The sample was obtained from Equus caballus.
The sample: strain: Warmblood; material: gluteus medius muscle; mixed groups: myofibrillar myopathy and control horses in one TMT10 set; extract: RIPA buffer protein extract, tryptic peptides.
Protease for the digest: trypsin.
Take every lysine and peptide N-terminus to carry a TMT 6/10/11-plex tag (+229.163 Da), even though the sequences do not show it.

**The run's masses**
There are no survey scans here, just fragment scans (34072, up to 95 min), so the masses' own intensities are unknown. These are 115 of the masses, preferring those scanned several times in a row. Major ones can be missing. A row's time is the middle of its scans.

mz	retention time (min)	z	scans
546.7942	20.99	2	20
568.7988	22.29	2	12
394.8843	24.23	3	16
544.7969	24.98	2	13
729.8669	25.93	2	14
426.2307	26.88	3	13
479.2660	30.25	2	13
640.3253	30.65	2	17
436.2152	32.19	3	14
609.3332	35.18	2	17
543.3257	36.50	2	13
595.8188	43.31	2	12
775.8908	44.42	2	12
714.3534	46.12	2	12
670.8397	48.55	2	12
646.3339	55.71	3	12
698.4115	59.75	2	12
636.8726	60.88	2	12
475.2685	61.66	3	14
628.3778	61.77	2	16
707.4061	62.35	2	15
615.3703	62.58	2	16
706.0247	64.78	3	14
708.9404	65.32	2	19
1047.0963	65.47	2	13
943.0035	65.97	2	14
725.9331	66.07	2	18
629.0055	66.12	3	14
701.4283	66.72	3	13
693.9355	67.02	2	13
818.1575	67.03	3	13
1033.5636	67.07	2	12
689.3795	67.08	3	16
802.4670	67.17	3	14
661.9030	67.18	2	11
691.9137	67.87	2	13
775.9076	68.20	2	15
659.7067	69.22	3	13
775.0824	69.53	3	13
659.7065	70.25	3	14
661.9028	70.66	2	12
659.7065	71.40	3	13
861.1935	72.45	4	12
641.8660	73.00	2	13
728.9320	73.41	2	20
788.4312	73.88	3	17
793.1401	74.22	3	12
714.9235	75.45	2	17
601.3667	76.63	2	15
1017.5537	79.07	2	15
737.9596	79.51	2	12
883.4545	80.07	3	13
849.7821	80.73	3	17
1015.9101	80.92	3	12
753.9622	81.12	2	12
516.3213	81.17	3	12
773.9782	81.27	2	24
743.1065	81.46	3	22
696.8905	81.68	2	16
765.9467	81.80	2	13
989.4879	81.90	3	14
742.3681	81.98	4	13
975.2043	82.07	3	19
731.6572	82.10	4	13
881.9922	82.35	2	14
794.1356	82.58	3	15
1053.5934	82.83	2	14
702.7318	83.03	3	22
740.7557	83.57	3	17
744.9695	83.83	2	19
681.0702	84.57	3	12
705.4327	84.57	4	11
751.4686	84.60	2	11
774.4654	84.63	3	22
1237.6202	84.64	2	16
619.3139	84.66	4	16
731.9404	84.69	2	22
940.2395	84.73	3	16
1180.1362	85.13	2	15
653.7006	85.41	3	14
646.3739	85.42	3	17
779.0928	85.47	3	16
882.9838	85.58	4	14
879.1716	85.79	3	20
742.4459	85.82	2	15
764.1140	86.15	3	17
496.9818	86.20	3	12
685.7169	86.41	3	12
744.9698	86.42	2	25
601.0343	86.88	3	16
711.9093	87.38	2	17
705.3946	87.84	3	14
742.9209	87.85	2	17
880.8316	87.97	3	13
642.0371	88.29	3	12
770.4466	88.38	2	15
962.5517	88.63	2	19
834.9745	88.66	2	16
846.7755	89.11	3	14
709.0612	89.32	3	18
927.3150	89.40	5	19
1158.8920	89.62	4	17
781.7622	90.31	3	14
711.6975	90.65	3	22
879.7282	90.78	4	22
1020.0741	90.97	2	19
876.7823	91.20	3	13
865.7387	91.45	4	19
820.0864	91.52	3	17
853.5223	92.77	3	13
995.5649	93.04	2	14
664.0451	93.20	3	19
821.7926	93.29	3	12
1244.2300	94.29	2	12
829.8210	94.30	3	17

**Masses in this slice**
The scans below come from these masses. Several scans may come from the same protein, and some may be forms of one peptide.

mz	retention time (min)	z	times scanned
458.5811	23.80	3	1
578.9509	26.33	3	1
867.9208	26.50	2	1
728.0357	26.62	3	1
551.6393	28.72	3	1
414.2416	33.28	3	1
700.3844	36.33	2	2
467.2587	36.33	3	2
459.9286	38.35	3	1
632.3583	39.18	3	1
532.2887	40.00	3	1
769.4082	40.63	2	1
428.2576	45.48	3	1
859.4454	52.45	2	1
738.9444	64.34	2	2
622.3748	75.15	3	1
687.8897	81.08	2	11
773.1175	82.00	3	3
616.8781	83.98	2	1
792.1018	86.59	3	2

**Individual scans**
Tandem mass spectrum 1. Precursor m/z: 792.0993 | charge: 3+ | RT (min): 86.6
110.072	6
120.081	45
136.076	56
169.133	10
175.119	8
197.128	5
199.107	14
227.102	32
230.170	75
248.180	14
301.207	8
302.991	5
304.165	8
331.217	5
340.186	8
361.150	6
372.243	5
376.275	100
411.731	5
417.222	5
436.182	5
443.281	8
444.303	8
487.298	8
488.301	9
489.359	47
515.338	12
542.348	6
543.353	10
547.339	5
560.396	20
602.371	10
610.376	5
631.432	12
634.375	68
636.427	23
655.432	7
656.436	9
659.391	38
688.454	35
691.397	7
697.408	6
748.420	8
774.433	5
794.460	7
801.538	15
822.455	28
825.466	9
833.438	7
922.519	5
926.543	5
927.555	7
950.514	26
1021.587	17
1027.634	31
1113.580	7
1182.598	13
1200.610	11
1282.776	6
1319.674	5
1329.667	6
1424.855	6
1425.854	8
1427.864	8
Suggested sequence: TLASGYQYSFPELGAALK
Match confidence: confident, 99%
Competing matches: none
Marked peaks: 376.28 [y_1]; 489.36 [y_2]; 560.40 [y_3]; 631.43 [y_4]; 688.45 [y_5]; 801.54 [y_6]; 1027.63 [y_8]; 331.22 [b_1]; 444.30 [b_2]; 515.34 [b_3]; 602.37 [b_4]; 659.39 [b_5]; 822.46 [b_6]; 950.51 [b_7]; 1113.58 [b_8]; 1200.61 [b_9]; 1182.60 [b_9-H2O]; 1329.67 [b_10-H2O]; 794.46 [a_6]; 922.52 [a_7]; 199.11 [int. PE-CO]; 227.10 [int. PE]; 340.19 [int. PEL]; 436.18 [int. SGYQ]; 120.08 [Imm-F]; 136.08 [Imm-Y]; 230.17 [whole tag]

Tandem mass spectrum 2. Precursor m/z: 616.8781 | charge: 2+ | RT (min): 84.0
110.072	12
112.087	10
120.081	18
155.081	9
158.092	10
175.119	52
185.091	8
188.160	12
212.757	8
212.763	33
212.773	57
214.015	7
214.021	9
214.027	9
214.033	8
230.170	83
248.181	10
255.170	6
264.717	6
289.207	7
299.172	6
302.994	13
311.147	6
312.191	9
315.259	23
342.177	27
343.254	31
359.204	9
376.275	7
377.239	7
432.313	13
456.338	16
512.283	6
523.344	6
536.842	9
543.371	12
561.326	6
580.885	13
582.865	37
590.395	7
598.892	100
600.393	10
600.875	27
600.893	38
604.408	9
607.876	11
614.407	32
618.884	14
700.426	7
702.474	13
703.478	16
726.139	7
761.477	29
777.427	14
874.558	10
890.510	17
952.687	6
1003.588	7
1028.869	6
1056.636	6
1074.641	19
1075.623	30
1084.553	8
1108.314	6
Suggested sequence: LLSAFLPSR
Match confidence: confident, 99%
Competing matches: none
Marked peaks: 175.12 [y_1]; 359.20 [y_3]; 777.43 [y_7]; 890.51 [y_8]; 343.25 [b_1]; 456.34 [b_2]; 543.37 [b_3]; 614.41 [b_4]; 761.48 [b_5]; 874.56 [b_6]; 158.09 [y_1-NH3]; 342.18 [y_3-NH3]; 315.26 [a_1]; 607.88 [precursor-H2O++]; 112.09 [Imm-R-NH3]; 120.08 [Imm-F]; 230.17 [whole tag]

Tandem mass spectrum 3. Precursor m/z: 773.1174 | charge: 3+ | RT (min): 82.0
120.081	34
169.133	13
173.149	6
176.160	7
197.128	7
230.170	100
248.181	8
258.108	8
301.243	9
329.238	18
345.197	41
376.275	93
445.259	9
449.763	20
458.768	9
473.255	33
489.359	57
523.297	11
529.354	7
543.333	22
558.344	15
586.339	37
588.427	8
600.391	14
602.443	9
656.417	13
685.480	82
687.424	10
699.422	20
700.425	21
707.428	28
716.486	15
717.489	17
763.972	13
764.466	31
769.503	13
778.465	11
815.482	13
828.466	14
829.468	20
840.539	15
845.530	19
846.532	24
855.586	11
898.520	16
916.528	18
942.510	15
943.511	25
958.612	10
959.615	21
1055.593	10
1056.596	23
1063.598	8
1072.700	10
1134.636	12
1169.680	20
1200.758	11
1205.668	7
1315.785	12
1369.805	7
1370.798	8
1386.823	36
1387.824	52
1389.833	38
Suggested sequence: VISASQTFAAQEGLPVLK
Match confidence: confident, 99%
Competing matches: none
Marked peaks: 376.28 [y_1]; 489.36 [y_2]; 588.43 [y_3]; 685.48 [y_4]; 855.59 [y_6]; 329.24 [b_1]; 529.35 [b_3]; 600.39 [b_4]; 687.42 [b_5]; 815.48 [b_6]; 916.53 [b_7]; 1063.60 [b_8]; 1134.64 [b_9]; 1205.67 [b_10]; 898.52 [b_7-H2O]; 301.24 [a_1]; 120.08 [Imm-F]; 230.17 [whole tag]
Probably co-isolated: VVDLLAPYAK (2+), giving 543.33 [b_3]; 656.42 [b_4]; 707.43 [y_4]; 769.50 [b_5]; 778.47 [y_5]; 840.54 [b_6]

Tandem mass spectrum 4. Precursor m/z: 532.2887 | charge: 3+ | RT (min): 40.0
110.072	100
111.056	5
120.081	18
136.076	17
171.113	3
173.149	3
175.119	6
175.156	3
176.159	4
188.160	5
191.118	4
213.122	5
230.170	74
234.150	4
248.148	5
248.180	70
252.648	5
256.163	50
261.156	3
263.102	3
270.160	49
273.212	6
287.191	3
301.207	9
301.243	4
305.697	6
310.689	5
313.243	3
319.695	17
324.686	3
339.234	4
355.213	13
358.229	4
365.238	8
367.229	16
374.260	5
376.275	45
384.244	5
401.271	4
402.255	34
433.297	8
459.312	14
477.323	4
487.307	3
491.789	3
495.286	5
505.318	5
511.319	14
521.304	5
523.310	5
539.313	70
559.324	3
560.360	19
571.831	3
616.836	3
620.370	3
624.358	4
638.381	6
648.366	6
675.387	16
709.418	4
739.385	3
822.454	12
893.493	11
Suggested sequence: ATHVAFDTM[Oxidation]K
Match confidence: confident, 99%
Competing matches: none
Marked peaks: 376.28 [y_1]; 523.31 [y_2]; 624.36 [y_3]; 739.39 [y_4]; 301.21 [b_1]; 402.26 [b_2]; 539.31 [b_3]; 270.16 [b_3++]; 638.38 [b_4]; 319.70 [b_4++]; 709.42 [b_5]; 355.21 [b_5++]; 459.31 [y_2-CH4SO]; 560.36 [y_3-CH4SO]; 675.39 [y_4-CH4SO]; 822.45 [y_5-CH4SO]; 893.49 [y_6-CH4SO]; 384.24 [b_2-H2O]; 521.30 [b_3-H2O]; 261.16 [b_3-H2O++]; 620.37 [b_4-H2O]; 310.69 [b_4-H2O++]; 273.21 [a_1]; 374.26 [a_2]; 511.32 [a_3]; 171.11 [int. VA]; 263.10 [int. FD]; 110.07 [Imm-H]; 120.08 [Imm-F]; 230.17 [whole tag]

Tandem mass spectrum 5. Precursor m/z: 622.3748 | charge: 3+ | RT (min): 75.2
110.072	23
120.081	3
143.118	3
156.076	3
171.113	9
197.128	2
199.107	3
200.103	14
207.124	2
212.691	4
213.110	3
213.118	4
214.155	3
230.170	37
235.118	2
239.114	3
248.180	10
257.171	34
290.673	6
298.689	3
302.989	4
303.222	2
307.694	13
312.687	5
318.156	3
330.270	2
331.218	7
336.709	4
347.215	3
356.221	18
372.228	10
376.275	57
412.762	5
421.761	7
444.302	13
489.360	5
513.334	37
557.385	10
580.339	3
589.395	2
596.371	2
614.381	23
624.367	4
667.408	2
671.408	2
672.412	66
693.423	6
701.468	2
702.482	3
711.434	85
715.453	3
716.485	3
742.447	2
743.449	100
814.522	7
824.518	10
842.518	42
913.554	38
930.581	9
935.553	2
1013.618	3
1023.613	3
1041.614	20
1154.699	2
Suggested sequence: TLLDAVAQLPTHK
Match confidence: confident, 99%
Competing matches: none
Marked peaks: 376.28 [y_1]; 513.33 [y_2]; 257.17 [y_2++]; 614.38 [y_3]; 307.69 [y_3++]; 711.43 [y_4]; 356.22 [y_4++]; 824.52 [y_5]; 412.76 [y_5++]; 1023.61 [y_7]; 331.22 [b_1]; 444.30 [b_2]; 557.39 [b_3]; 672.41 [b_4]; 743.45 [b_5]; 842.52 [b_6]; 913.55 [b_7]; 1041.61 [b_8]; 1154.70 [b_9]; 596.37 [y_3-H2O]; 298.69 [y_3-H2O++]; 693.42 [y_4-H2O]; 347.22 [y_4-H2O++]; 935.55 [y_6-NH3]; 303.22 [a_1]; 715.45 [a_5]; 814.52 [a_6]; 1013.62 [a_8]; 143.12 [int. AV-CO]; 171.11 [int. AV]; 199.11 [int. PT]; 200.10 [int. AQ]; 239.11 [int. TH]; 110.07 [Imm-H]; 230.17 [whole tag]

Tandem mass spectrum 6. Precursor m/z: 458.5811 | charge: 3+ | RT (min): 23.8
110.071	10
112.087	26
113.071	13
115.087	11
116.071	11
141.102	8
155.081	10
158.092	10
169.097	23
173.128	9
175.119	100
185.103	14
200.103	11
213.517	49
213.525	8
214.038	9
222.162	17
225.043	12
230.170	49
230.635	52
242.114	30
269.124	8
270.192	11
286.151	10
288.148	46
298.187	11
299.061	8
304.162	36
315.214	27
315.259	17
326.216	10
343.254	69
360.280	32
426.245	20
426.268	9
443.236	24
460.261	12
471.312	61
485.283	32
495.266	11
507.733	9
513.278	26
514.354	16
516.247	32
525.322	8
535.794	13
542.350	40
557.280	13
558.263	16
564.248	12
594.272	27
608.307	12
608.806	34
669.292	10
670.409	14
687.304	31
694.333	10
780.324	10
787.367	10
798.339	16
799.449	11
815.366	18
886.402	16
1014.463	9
Suggested sequence: IQAQEDRER
Match confidence: confident, 99%
Competing matches: none
Marked peaks: 175.12 [y_1]; 304.16 [y_2]; 460.26 [y_3]; 230.64 [y_3++]; 288.15 [y_4++]; 516.25 [y_8++]; 343.25 [b_1]; 471.31 [b_2]; 542.35 [b_3]; 670.41 [b_4]; 799.45 [b_5]; 535.79 [b_7++]; 158.09 [y_1-NH3]; 286.15 [y_2-H2O]; 443.24 [y_3-NH3]; 557.28 [y_4-H2O]; 558.26 [y_4-NH3]; 687.30 [y_5-NH3]; 815.37 [y_6-NH3]; 886.40 [y_7-NH3]; 1014.46 [y_8-NH3]; 507.73 [y_8-NH3++]; 525.32 [b_3-NH3]; 315.26 [a_1]; 514.35 [a_3]; 200.10 [int. QA]; 112.09 [Imm-R-NH3]; 230.17 [whole tag]

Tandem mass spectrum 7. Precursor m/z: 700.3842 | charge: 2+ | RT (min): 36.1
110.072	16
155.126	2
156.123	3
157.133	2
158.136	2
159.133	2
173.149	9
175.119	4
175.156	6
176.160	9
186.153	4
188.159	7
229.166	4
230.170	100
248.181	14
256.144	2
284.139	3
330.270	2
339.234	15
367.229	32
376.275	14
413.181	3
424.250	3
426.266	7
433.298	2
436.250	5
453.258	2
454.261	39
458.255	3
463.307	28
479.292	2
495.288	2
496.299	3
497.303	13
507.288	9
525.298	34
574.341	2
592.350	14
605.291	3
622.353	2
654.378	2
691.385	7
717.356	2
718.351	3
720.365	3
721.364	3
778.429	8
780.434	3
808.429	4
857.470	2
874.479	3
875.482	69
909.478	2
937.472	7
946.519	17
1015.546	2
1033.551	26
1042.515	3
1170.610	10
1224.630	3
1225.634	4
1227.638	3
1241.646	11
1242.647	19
Suggested sequence: HSAPWESK
Match confidence: confident, 99%
Competing matches: none
Marked peaks: 376.28 [y_1]; 463.31 [y_2]; 592.35 [y_3]; 778.43 [y_4]; 875.48 [y_5]; 946.52 [y_6]; 1033.55 [y_7]; 367.23 [b_1]; 454.26 [b_2]; 525.30 [b_3]; 622.35 [b_4]; 808.43 [b_5]; 937.47 [b_6]; 574.34 [y_3-H2O]; 857.47 [y_5-H2O]; 1015.55 [y_7-H2O]; 436.25 [b_2-H2O]; 507.29 [b_3-H2O]; 339.23 [a_1]; 426.27 [a_2]; 497.30 [a_3]; 780.43 [a_5]; 909.48 [a_6]; 691.39 [precursor-H2O++]; 256.14 [int. PW-CO]; 284.14 [int. PW]; 413.18 [int. PWE]; 110.07 [Imm-H]; 230.17 [whole tag]

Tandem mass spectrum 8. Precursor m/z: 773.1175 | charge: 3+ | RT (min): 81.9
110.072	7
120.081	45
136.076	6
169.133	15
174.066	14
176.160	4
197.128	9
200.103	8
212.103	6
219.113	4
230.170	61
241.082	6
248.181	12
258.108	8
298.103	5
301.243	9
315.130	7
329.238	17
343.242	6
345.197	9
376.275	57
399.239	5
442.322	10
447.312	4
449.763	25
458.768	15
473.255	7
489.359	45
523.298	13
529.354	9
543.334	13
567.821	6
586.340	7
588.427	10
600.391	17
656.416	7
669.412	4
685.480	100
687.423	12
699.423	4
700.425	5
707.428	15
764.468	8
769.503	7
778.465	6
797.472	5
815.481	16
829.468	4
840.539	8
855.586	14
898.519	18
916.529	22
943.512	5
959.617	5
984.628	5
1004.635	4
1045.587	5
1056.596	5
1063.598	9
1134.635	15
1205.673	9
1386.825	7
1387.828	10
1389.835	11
The same precursor as scan 3 and at about the same time. Recurring here: scan 3's b_8, b_9, b_10, y_1, y_2, y_3, y_4 and y_6.
Suggested sequence: VISASQTFAAQEGLPVLK
Match confidence: confident, 99%
Competing matches: none
Marked peaks: 376.28 [y_1]; 489.36 [y_2]; 588.43 [y_3]; 685.48 [y_4]; 343.24 [y_4++]; 855.59 [y_6]; 984.63 [y_7]; 329.24 [b_1]; 442.32 [b_2]; 529.35 [b_3]; 600.39 [b_4]; 687.42 [b_5]; 815.48 [b_6]; 916.53 [b_7]; 1063.60 [b_8]; 1134.64 [b_9]; 1205.67 [b_10]; 669.41 [b_5-H2O]; 797.47 [b_6-H2O]; 898.52 [b_7-H2O]; 1045.59 [b_8-H2O]; 301.24 [a_1]; 169.13 [int. PV-CO]; 197.13 [int. PV]; 200.10 [int. AQ]; 219.11 [int. FA]; 258.11 [int. QE]; 315.13 [int. QEG]; 120.08 [Imm-F]; 230.17 [whole tag]
Probably co-isolated: VVDLLAPYAK (2+), giving 447.31 [y_2]; 543.33 [b_3]; 656.42 [b_4]; 707.43 [y_4]; 769.50 [b_5]; 778.47 [y_5]; 840.54 [b_6]; 1004.64 [y_7]

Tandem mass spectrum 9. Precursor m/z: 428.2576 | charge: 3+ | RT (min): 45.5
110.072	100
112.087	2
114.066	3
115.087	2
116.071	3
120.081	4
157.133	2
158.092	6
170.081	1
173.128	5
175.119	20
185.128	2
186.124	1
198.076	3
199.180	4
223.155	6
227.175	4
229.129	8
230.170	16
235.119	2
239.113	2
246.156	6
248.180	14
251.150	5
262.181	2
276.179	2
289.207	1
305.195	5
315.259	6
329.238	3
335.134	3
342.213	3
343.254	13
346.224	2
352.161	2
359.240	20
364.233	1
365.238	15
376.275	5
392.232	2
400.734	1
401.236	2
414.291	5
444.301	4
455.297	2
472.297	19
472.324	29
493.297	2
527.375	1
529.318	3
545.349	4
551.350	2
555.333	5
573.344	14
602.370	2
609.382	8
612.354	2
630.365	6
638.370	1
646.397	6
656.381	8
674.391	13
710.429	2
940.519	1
Suggested sequence: LETTHLLAR
Match confidence: confident, 99%
Competing matches: none
Marked peaks: 175.12 [y_1]; 246.16 [y_2]; 359.24 [y_3]; 472.32 [y_4]; 609.38 [y_5]; 305.20 [y_5++]; 710.43 [y_6]; 940.52 [y_8]; 343.25 [b_1]; 472.30 [b_2]; 573.34 [b_3]; 674.39 [b_4]; 158.09 [y_1-NH3]; 229.13 [y_2-NH3]; 342.21 [y_3-NH3]; 455.30 [y_4-NH3]; 555.33 [b_3-H2O]; 656.38 [b_4-H2O]; 315.26 [a_1]; 444.30 [a_2]; 545.35 [a_3]; 646.40 [a_4]; 157.13 [int. LA-CO]; 185.13 [int. LA]; 199.18 [int. LL-CO]; 223.16 [int. HL-CO]; 227.18 [int. LL]; 239.11 [int. TH]; 251.15 [int. HL]; 364.23 [int. HLL]; 110.07 [Imm-H]; 112.09 [Imm-R-NH3]; 230.17 [whole tag]

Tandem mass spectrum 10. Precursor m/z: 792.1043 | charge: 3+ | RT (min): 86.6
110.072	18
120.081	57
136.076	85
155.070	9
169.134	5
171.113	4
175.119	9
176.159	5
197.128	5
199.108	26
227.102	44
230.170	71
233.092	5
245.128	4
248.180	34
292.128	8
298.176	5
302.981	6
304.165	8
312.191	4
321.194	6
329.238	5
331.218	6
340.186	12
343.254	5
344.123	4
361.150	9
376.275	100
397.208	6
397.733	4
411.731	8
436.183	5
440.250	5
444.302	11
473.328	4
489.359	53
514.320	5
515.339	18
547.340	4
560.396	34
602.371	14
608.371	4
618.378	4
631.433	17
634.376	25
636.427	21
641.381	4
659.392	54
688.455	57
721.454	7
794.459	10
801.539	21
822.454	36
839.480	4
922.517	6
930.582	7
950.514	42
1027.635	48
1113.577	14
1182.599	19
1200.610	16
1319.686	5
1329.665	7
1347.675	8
The same precursor as scan 1 and at about the same time. Recurring here: scan 1's b_9, y_1, y_2, y_3, y_4, y_5, y_6 and y_8.
Suggested sequence: TLASGYQYSFPELGAALK
Match confidence: confident, 99%
Competing matches: none
Marked peaks: 376.28 [y_1]; 489.36 [y_2]; 560.40 [y_3]; 631.43 [y_4]; 688.46 [y_5]; 801.54 [y_6]; 930.58 [y_7]; 1027.64 [y_8]; 514.32 [y_8++]; 331.22 [b_1]; 444.30 [b_2]; 515.34 [b_3]; 602.37 [b_4]; 659.39 [b_5]; 822.45 [b_6]; 950.51 [b_7]; 1113.58 [b_8]; 1200.61 [b_9]; 1347.68 [b_10]; 641.38 [b_5-H2O]; 1182.60 [b_9-H2O]; 1329.67 [b_10-H2O]; 794.46 [a_6]; 922.52 [a_7]; 1319.69 [a_10]; 171.11 [int. LG]; 199.11 [int. PE-CO]; 227.10 [int. PE]; 245.13 [int. FP]; 292.13 [int. YQ]; 340.19 [int. PEL]; 397.21 [int. PELG]; 436.18 [int. SGYQ]; 120.08 [Imm-F]; 136.08 [Imm-Y]; 230.17 [whole tag]

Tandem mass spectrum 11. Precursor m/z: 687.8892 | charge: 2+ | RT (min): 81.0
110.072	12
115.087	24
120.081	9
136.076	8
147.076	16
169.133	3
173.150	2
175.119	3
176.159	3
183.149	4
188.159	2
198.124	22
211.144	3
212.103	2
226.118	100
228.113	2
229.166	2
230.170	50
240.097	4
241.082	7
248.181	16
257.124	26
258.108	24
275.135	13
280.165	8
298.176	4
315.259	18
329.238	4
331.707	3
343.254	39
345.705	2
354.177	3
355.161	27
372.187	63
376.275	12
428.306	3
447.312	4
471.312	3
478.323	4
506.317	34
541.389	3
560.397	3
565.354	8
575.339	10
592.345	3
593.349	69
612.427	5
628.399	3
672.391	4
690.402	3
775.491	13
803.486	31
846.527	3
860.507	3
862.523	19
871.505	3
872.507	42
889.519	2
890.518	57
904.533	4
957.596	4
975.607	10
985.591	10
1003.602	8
Suggested sequence: IYSPLSLPQQ
Match confidence: confident, 99%
Competing matches: none
Marked peaks: 147.08 [y_1]; 275.14 [y_2]; 372.19 [y_3]; 343.25 [b_1]; 506.32 [b_2]; 593.35 [b_3]; 690.40 [b_4]; 803.49 [b_5]; 890.52 [b_6]; 1003.60 [b_7]; 257.12 [y_2-H2O]; 258.11 [y_2-NH3]; 354.18 [y_3-H2O]; 355.16 [y_3-NH3]; 575.34 [b_3-H2O]; 672.39 [b_4-H2O]; 872.51 [b_6-H2O]; 985.59 [b_7-H2O]; 315.26 [a_1]; 478.32 [a_2]; 565.35 [a_3]; 775.49 [a_5]; 862.52 [a_6]; 975.61 [a_7]; 183.15 [int. PL-CO]; 198.12 [int. PQ-CO]; 211.14 [int. PL]; 226.12 [int. PQ]; 280.17 [int. SPL-H2O]; 298.18 [int. SPL]; 136.08 [Imm-Y]; 230.17 [whole tag]

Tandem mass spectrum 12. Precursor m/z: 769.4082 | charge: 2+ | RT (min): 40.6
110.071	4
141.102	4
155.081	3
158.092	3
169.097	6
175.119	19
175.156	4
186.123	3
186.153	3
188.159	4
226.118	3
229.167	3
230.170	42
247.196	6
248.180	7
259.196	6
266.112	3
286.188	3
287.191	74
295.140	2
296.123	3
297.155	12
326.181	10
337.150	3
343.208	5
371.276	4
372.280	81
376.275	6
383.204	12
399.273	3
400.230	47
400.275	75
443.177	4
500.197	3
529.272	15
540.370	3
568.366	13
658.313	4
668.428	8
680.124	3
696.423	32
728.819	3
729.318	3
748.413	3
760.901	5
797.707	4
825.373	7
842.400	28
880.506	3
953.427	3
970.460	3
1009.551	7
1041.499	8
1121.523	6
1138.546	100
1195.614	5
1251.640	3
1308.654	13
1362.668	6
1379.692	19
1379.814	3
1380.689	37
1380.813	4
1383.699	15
Suggested sequence: GIPAQPSEEGPAR
Match confidence: confident, 99%
Competing matches: none
Marked peaks: 175.12 [y_1]; 343.21 [y_3]; 400.23 [y_4]; 529.27 [y_5]; 658.31 [y_6]; 842.40 [y_8]; 970.46 [y_9]; 1041.50 [y_10]; 1138.55 [y_11]; 1251.64 [y_12]; 287.19 [b_1]; 400.28 [b_2]; 568.37 [b_4]; 696.42 [b_5]; 880.51 [b_7]; 1009.55 [b_8]; 1195.61 [b_10]; 158.09 [y_1-NH3]; 326.18 [y_3-NH3]; 383.20 [y_4-NH3]; 825.37 [y_8-NH3]; 953.43 [y_9-NH3]; 1121.52 [y_11-NH3]; 259.20 [a_1]; 372.28 [a_2]; 540.37 [a_4]; 668.43 [a_5]; 760.90 [precursor-NH3++]; 141.10 [int. PA-CO]; 155.08 [int. GP]; 169.10 [int. PA]; 226.12 [int. QP]; 297.16 [int. PAQ]; 443.18 [int. PSEE]; 500.20 [int. PSEEG]; 230.17 [whole tag]

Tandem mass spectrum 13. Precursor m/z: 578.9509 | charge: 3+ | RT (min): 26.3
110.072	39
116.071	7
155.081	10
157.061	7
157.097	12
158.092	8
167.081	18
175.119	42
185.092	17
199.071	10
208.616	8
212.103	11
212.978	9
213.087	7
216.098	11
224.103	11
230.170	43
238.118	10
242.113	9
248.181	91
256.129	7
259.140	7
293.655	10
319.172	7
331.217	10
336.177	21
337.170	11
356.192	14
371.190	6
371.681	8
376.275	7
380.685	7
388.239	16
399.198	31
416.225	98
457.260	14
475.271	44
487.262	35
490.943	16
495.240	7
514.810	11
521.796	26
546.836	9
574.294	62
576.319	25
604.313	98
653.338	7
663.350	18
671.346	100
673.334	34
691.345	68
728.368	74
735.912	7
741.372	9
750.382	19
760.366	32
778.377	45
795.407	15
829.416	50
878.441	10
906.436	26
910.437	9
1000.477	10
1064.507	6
Suggested sequence: TGSESSQTGPSAPSGR
Match confidence: confident, 99%
Competing matches: none
Marked peaks: 175.12 [y_1]; 319.17 [y_3]; 416.23 [y_4]; 208.62 [y_4++]; 487.26 [y_5]; 574.29 [y_6]; 671.35 [y_7]; 336.18 [y_7++]; 728.37 [y_8]; 829.42 [y_9]; 331.22 [b_1]; 388.24 [b_2]; 475.27 [b_3]; 604.31 [b_4]; 691.35 [b_5]; 778.38 [b_6]; 906.44 [b_7]; 1064.51 [b_9]; 158.09 [y_1-NH3]; 399.20 [y_4-NH3]; 653.34 [y_7-H2O]; 457.26 [b_3-H2O]; 673.33 [b_5-H2O]; 760.37 [b_6-H2O]; 576.32 [a_4]; 663.35 [a_5]; 750.38 [a_6]; 878.44 [a_7]; 155.08 [int. GP]; 157.10 [int. PS-CO]; 167.08 [int. PS-H2O]; 185.09 [int. PS]; 216.10 [int. SQ]; 224.10 [int. GPS-H2O]; 238.12 [int. TGP-H2O]; 242.11 [int. GPS]; 256.13 [int. TGP]; 230.17 [whole tag]

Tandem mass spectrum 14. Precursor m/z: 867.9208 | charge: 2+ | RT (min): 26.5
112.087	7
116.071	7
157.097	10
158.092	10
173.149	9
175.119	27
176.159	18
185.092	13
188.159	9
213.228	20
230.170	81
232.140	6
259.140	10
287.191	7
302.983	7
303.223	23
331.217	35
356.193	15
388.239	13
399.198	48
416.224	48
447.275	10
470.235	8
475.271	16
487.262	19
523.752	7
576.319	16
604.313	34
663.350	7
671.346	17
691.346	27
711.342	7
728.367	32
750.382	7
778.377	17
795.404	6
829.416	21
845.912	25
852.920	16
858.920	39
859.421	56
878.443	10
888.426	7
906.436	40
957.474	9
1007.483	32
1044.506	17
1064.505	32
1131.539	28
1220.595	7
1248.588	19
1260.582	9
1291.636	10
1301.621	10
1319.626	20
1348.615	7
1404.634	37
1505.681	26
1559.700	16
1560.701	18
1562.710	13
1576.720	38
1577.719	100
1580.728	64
The same neutral mass as scan 13, in a different charge state and at about the same time. Shared peaks include that scan's b_7, b_9, y_1, y_4, y_5, y_7, y_8 and y_9.
Suggested sequence: TGSESSQTGPSAPSGR
Match confidence: confident, 99%
Competing matches: none
Marked peaks: 175.12 [y_1]; 232.14 [y_2]; 416.22 [y_4]; 487.26 [y_5]; 671.35 [y_7]; 728.37 [y_8]; 829.42 [y_9]; 957.47 [y_10]; 1044.51 [y_11]; 1131.54 [y_12]; 1260.58 [y_13]; 1404.63 [y_15]; 331.22 [b_1]; 388.24 [b_2]; 475.27 [b_3]; 604.31 [b_4]; 691.35 [b_5]; 778.38 [b_6]; 906.44 [b_7]; 1007.48 [b_8]; 1064.51 [b_9]; 1248.59 [b_11]; 1319.63 [b_12]; 158.09 [y_1-NH3]; 399.20 [y_4-NH3]; 470.24 [y_5-NH3]; 711.34 [y_8-NH3]; 888.43 [b_7-H2O]; 1301.62 [b_12-H2O]; 303.22 [a_1]; 447.28 [a_3]; 576.32 [a_4]; 663.35 [a_5]; 750.38 [a_6]; 878.44 [a_7]; 1220.60 [a_11]; 1291.64 [a_12]; 858.92 [precursor-H2O++]; 157.10 [int. PS-CO]; 185.09 [int. PS]; 112.09 [Imm-R-NH3]; 230.17 [whole tag]; 859.42 [precursor-H2O++ M+1]

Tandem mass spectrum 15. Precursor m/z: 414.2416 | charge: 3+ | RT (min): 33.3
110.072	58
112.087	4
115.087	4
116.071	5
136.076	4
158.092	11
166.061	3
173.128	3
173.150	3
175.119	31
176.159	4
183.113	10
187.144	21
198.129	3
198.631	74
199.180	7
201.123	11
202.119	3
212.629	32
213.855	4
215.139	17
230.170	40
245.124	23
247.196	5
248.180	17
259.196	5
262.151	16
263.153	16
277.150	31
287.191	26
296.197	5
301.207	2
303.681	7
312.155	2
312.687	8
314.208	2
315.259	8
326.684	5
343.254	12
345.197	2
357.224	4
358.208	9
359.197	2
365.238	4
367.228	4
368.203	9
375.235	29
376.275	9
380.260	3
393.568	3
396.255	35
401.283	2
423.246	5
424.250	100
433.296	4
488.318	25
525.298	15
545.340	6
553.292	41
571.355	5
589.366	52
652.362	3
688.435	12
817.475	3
Suggested sequence: GHEVTLISR
Match confidence: confident, 99%
Competing matches: none
Marked peaks: 175.12 [y_1]; 262.15 [y_2]; 375.24 [y_3]; 488.32 [y_4]; 589.37 [y_5]; 688.44 [y_6]; 817.48 [y_7]; 287.19 [b_1]; 424.25 [b_2]; 212.63 [b_2++]; 553.29 [b_3]; 277.15 [b_3++]; 652.36 [b_4]; 326.68 [b_4++]; 158.09 [y_1-NH3]; 245.12 [y_2-NH3]; 357.22 [y_3-H2O]; 358.21 [y_3-NH3]; 571.36 [y_5-H2O]; 368.20 [b_5-H2O++]; 259.20 [a_1]; 396.26 [a_2]; 525.30 [a_3]; 173.13 [int. VT-CO]; 183.11 [int. VT-H2O]; 187.14 [int. TL-CO]; 201.12 [int. VT]; 215.14 [int. TL]; 296.20 [int. VTL-H2O]; 314.21 [int. VTL]; 110.07 [Imm-H]; 112.09 [Imm-R-NH3]; 230.17 [whole tag]

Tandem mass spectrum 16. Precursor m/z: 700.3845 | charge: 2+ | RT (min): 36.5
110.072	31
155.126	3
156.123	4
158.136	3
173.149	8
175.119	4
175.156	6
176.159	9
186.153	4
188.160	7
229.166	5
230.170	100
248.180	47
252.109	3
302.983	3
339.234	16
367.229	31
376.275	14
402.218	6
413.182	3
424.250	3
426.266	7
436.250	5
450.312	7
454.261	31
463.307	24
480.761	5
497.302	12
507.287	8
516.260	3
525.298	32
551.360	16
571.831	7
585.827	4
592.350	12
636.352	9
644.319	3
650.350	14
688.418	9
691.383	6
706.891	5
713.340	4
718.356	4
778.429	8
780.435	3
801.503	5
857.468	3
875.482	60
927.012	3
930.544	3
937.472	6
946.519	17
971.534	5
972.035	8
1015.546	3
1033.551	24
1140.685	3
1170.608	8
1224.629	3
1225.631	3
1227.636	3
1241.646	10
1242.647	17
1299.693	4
Same precursor as scan 7 and at about the same time. Shared peaks include that scan's b_6, y_1, y_2, y_3, y_4, y_5, y_6 and y_7.
Suggested sequence: HSAPWESK
Match confidence: confident, 99%
Competing matches: none
Marked peaks: 376.28 [y_1]; 463.31 [y_2]; 592.35 [y_3]; 778.43 [y_4]; 875.48 [y_5]; 946.52 [y_6]; 1033.55 [y_7]; 367.23 [b_1]; 454.26 [b_2]; 525.30 [b_3]; 937.47 [b_6]; 857.47 [y_5-H2O]; 1015.55 [y_7-H2O]; 436.25 [b_2-H2O]; 507.29 [b_3-H2O]; 339.23 [a_1]; 426.27 [a_2]; 497.30 [a_3]; 691.38 [precursor-H2O++]; 413.18 [int. PWE]; 110.07 [Imm-H]; 230.17 [whole tag]

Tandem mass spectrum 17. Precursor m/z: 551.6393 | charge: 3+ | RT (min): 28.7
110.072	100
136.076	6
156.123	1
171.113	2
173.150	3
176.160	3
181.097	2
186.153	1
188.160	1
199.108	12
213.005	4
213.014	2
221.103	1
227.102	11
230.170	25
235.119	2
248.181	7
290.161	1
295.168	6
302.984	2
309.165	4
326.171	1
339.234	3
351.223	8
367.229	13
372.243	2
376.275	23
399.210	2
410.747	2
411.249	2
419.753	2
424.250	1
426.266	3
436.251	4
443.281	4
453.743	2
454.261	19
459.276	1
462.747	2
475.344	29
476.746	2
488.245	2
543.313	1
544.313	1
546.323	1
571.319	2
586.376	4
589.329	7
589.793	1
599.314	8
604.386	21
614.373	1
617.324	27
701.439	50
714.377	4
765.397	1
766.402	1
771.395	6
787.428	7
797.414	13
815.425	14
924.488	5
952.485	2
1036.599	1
Suggested sequence: HSYPTHPEVK
Match confidence: confident, 99%
Competing matches: none
Marked peaks: 376.28 [y_1]; 475.34 [y_2]; 604.39 [y_3]; 701.44 [y_4]; 351.22 [y_4++]; 419.75 [y_5++]; 1036.60 [y_7]; 367.23 [b_1]; 454.26 [b_2]; 617.32 [b_3]; 309.17 [b_3++]; 714.38 [b_4]; 815.43 [b_5]; 952.49 [b_6]; 476.75 [b_6++]; 589.79 [b_8++]; 586.38 [y_3-H2O]; 410.75 [y_5-H2O++]; 436.25 [b_2-H2O]; 599.31 [b_3-H2O]; 797.41 [b_5-H2O]; 399.21 [b_5-H2O++]; 339.23 [a_1]; 426.27 [a_2]; 589.33 [a_3]; 787.43 [a_5]; 924.49 [a_6]; 171.11 [int. PT-CO]; 181.10 [int. PT-H2O]; 199.11 [int. PT]; 227.10 [int. PE]; 235.12 [int. HP]; 326.17 [int. PEV]; 110.07 [Imm-H]; 136.08 [Imm-Y]; 230.17 [whole tag]; 411.25 [y_5-H2O++ M+1]

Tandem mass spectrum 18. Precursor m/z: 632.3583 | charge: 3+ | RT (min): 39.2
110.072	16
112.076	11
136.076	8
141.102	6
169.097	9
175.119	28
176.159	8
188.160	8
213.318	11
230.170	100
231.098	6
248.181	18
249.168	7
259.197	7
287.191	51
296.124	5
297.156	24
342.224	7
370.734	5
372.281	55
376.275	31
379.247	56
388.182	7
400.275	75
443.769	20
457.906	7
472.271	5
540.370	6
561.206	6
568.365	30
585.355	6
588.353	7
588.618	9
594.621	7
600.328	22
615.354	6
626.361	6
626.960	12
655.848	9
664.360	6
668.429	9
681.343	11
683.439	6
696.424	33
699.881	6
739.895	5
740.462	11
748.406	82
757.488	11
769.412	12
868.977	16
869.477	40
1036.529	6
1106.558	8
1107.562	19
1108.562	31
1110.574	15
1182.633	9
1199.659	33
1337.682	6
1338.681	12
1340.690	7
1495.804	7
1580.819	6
Relative to scan 12, the neutral mass is about 357.25 Da heavier. The peaks in common include scan 12's b_1, b_2, b_4 and b_5. Shifted by that mass: that scan's y_4 to 757.49 (y_5 here), y_8 to 1199.66 (y_9 here), y_11 to 1495.80 (y_12 here).
Suggested sequence: GIPAQPSEEGPARK
Match confidence: confident, 99%
Competing matches: none
Marked peaks: 376.28 [y_1]; 757.49 [y_5]; 379.25 [y_5++]; 443.77 [y_6++]; 1199.66 [y_9]; 600.33 [y_9++]; 664.36 [y_10++]; 699.88 [y_11++]; 1495.80 [y_12]; 748.41 [y_12++]; 287.19 [b_1]; 400.28 [b_2]; 568.37 [b_4]; 696.42 [b_5]; 683.44 [y_4-NH3]; 342.22 [y_4-NH3++]; 740.46 [y_5-NH3]; 370.73 [y_5-NH3++]; 1182.63 [y_9-NH3]; 655.85 [y_10-NH3++]; 739.90 [y_12-NH3++]; 259.20 [a_1]; 372.28 [a_2]; 540.37 [a_4]; 668.43 [a_5]; 626.36 [precursor-H2O+++]; 141.10 [int. PA-CO]; 169.10 [int. PA]; 297.16 [int. PAQ]; 230.17 [whole tag]

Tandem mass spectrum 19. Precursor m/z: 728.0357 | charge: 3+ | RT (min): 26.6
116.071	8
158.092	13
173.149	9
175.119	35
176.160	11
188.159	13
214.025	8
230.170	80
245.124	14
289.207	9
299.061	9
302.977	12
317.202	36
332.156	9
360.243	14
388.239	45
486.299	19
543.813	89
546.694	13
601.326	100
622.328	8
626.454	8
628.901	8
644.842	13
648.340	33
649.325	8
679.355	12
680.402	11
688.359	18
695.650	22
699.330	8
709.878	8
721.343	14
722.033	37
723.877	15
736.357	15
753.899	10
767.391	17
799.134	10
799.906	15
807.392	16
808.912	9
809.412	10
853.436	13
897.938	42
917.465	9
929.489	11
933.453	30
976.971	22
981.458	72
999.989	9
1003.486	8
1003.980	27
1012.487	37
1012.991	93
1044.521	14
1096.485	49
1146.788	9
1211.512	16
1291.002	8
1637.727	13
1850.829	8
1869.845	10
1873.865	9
Suggested sequence: SAPKEDDSSASTAQSSR
Match confidence: confident, 99%
Competing matches: none
Marked peaks: 175.12 [y_1]; 649.33 [y_6]; 736.36 [y_7]; 807.39 [y_8]; 981.46 [y_10]; 1096.49 [y_11]; 1211.51 [y_12]; 897.94 [y_15++]; 933.45 [y_16++]; 317.20 [b_1]; 388.24 [b_2]; 486.30 [b_5++]; 543.81 [b_6++]; 601.33 [b_7++]; 644.84 [b_8++]; 688.36 [b_9++]; 723.88 [b_10++]; 767.39 [b_11++]; 853.44 [b_13++]; 917.47 [b_14++]; 158.09 [y_1-NH3]; 245.12 [y_2-NH3]; 332.16 [y_3-NH3]; 679.36 [b_9-H2O++]; 808.91 [b_12-H2O++]; 289.21 [a_1]; 360.24 [a_2]; 722.03 [precursor-H2O+++]; 230.17 [whole tag]; 809.41 [b_12-H2O++ M+1]

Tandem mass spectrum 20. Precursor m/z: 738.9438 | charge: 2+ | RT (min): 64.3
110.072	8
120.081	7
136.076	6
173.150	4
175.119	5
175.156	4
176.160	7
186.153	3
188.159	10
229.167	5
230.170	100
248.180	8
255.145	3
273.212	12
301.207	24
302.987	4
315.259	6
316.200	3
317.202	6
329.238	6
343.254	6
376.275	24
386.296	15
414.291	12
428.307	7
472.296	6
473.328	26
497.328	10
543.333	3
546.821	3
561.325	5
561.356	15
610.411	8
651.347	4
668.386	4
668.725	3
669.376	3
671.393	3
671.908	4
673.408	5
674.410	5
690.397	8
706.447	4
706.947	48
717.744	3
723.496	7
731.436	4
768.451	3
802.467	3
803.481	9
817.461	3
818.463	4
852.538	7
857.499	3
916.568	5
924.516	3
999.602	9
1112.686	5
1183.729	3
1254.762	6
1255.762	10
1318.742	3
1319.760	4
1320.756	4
Suggested sequence: AIM[Oxidation]LLEGQK
Match confidence: confident, 99%
Competing matches: none
Marked peaks: 376.28 [y_1]; 561.36 [y_3]; 690.40 [y_4]; 803.48 [y_5]; 916.57 [y_6]; 301.21 [b_1]; 414.29 [b_2]; 561.33 [b_3]; 674.41 [b_4]; 999.60 [y_7-CH4SO]; 1112.69 [y_8-CH4SO]; 497.33 [b_3-CH4SO]; 610.41 [b_4-CH4SO]; 723.50 [b_5-CH4SO]; 852.54 [b_6-CH4SO]; 273.21 [a_1]; 386.30 [a_2]; 706.95 [precursor-CH4SO++]; 230.17 [whole tag]

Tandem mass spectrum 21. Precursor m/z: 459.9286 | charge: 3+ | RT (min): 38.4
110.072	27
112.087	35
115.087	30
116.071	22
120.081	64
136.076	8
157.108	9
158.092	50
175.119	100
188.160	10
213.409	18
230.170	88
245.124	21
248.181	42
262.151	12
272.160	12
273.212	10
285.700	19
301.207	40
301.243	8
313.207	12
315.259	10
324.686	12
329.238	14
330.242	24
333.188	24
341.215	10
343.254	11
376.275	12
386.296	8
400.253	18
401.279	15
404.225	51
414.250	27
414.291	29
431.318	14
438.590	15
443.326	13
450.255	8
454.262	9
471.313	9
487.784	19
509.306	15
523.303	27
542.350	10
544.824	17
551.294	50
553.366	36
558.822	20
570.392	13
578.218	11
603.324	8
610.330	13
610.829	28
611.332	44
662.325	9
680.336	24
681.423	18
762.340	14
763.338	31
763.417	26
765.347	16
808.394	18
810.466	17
Suggested sequence: ALRQEFAASR
Match confidence: confident, 99%
Competing matches: none
Marked peaks: 175.12 [y_1]; 262.15 [y_2]; 333.19 [y_3]; 404.23 [y_4]; 551.29 [y_5]; 680.34 [y_6]; 808.39 [y_7]; 301.21 [b_1]; 414.29 [b_2]; 570.39 [b_3]; 285.70 [b_3++]; 414.25 [b_5++]; 487.78 [b_6++]; 523.30 [b_7++]; 558.82 [b_8++]; 157.11 [y_1-H2O]; 158.09 [y_1-NH3]; 245.12 [y_2-NH3]; 662.33 [y_6-H2O]; 553.37 [b_3-NH3]; 681.42 [b_4-NH3]; 341.22 [b_4-NH3++]; 810.47 [b_5-NH3]; 273.21 [a_1]; 386.30 [a_2]; 112.09 [Imm-R-NH3]; 120.08 [Imm-F]; 230.17 [whole tag]

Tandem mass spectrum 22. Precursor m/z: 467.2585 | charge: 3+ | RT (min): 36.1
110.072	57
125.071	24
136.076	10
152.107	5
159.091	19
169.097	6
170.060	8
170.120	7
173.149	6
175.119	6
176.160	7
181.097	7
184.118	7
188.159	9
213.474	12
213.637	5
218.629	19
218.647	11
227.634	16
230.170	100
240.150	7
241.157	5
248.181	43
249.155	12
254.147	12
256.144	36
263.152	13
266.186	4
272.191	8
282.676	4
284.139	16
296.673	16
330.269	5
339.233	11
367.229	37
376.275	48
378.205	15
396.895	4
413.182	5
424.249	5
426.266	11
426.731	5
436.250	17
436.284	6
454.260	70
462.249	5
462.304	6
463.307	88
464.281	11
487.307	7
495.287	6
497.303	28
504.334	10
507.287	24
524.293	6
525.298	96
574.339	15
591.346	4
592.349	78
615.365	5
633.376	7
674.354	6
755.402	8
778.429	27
The same neutral mass as scan 7, at another charge and at about the same time. The peaks in common include that scan's b_1, b_2, b_3, y_1, y_2, y_3 and y_4.
Suggested sequence: HSAPWESK
Match confidence: confident, 99%
Competing matches: none
Marked peaks: 376.28 [y_1]; 463.31 [y_2]; 592.35 [y_3]; 778.43 [y_4]; 367.23 [b_1]; 184.12 [b_1++]; 454.26 [b_2]; 227.63 [b_2++]; 525.30 [b_3]; 263.15 [b_3++]; 574.34 [y_3-H2O]; 436.25 [b_2-H2O]; 218.63 [b_2-H2O++]; 507.29 [b_3-H2O]; 254.15 [b_3-H2O++]; 339.23 [a_1]; 426.27 [a_2]; 497.30 [a_3]; 169.10 [int. AP]; 256.14 [int. PW-CO]; 284.14 [int. PW]; 413.18 [int. PWE]; 110.07 [Imm-H]; 159.09 [Imm-W]; 230.17 [whole tag]

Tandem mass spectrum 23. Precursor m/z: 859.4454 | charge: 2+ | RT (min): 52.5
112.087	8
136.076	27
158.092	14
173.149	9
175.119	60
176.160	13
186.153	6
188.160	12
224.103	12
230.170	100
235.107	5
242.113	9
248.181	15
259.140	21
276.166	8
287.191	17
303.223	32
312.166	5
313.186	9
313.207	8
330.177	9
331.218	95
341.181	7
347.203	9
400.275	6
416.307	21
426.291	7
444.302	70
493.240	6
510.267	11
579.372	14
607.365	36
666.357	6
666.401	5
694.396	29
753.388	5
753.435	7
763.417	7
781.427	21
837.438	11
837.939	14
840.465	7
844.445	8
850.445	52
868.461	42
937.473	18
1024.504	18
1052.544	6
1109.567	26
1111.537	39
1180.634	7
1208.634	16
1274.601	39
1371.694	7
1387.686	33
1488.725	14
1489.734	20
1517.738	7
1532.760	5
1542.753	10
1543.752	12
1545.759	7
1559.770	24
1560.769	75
Suggested sequence: TLYSSSPSGVYATR
Match confidence: confident, 99%
Competing matches: none
Marked peaks: 175.12 [y_1]; 276.17 [y_2]; 347.20 [y_3]; 510.27 [y_4]; 666.36 [y_6]; 753.39 [y_7]; 850.45 [y_8]; 937.47 [y_9]; 1024.50 [y_10]; 1111.54 [y_11]; 1274.60 [y_12]; 1387.69 [y_13]; 331.22 [b_1]; 444.30 [b_2]; 607.37 [b_3]; 694.40 [b_4]; 781.43 [b_5]; 868.46 [b_6]; 1052.54 [b_8]; 1109.57 [b_9]; 1208.63 [b_10]; 1371.69 [b_11]; 158.09 [y_1-NH3]; 259.14 [y_2-NH3]; 330.18 [y_3-NH3]; 493.24 [y_4-NH3]; 426.29 [b_2-H2O]; 763.42 [b_5-H2O]; 303.22 [a_1]; 416.31 [a_2]; 579.37 [a_3]; 666.40 [a_4]; 753.44 [a_5]; 840.47 [a_6]; 1180.63 [a_10]; 224.10 [int. PSG-H2O]; 235.11 [int. YA]; 242.11 [int. PSG]; 341.18 [int. PSGV]; 112.09 [Imm-R-NH3]; 136.08 [Imm-Y]; 230.17 [whole tag]

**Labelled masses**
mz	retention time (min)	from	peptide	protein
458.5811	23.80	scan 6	IQAQEDRER	PAM16
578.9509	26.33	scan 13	TGSESSQTGPSAPSGR	EIF4B
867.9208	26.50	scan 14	TGSESSQTGPSAPSGR	EIF4B
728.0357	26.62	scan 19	SAPKEDDSSASTAQSSR	EIF4B
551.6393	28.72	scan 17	HSYPTHPEVK	MT-ATP8
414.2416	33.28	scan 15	GHEVTLISR	SDR39U1
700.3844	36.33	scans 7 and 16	HSAPWESK	MT-ATP8
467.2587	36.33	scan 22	HSAPWESK	MT-ATP8
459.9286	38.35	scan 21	ALRQEFAASR	PAM16
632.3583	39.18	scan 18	GIPAQPSEEGPARK	EIF4B
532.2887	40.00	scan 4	ATHVAFDTM[Oxidation]K	AGPAT5
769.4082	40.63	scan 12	GIPAQPSEEGPAR	EIF4B
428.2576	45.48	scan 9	LETTHLLAR	SDR39U1
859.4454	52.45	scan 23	TLYSSSPSGVYATR	VIM
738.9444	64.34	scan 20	AIM[Oxidation]LLEGQK	SDR39U1
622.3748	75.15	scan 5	TLLDAVAQLPTHK	Xanthine dehydrogenase/oxidase (A0A9L0RKU6)
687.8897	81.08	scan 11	IYSPLSLPQQ	MT-ATP8
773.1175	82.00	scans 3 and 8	VISASQTFAAQEGLPVLK	AGPAT5
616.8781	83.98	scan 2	LLSAFLPSR	AGPAT5
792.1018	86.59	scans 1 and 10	TLASGYQYSFPELGAALK	SDR39U1

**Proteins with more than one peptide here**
- Scans 1, 9, 10, 15 and 20: 4 peptides of Short chain dehydrogenase/reductase family 39U member 1 (SDR39U1, F6V239). These scans cover residues 38-46, 97-105, 273-281 and 287-304 of its 308 residues.
- Scans 2, 3, 4 and 8: 3 peptides of 1-acylglycerol-3-phosphate O-acyltransferase 5 (AGPAT5, F6VGH5). These scans cover residues 37-45, 184-201 and 210-219 of its 365 residues.
- Scans 6 and 21: 2 peptides of Mitochondria-associated granulocyte macrophage CSF-signaling molecule (PAM16, F7BKR4). These scans cover residues 13-22 and 101-109 of its 115 residues.
- Scans 7, 11, 16, 17 and 22: 3 peptides of ATP synthase F(0) complex subunit 8 (MT-ATP8, P48663). These scans cover residues 31-40, 47-54 and 58-67 of its 67 residues.
- Scans 12, 13, 14, 18 and 19: 4 peptides of Eukaryotic translation initiation factor 4B (EIF4B, A0A5F5PKQ6). These scans cover residues 301-317, 381-396 and 473-486 of its 572 residues.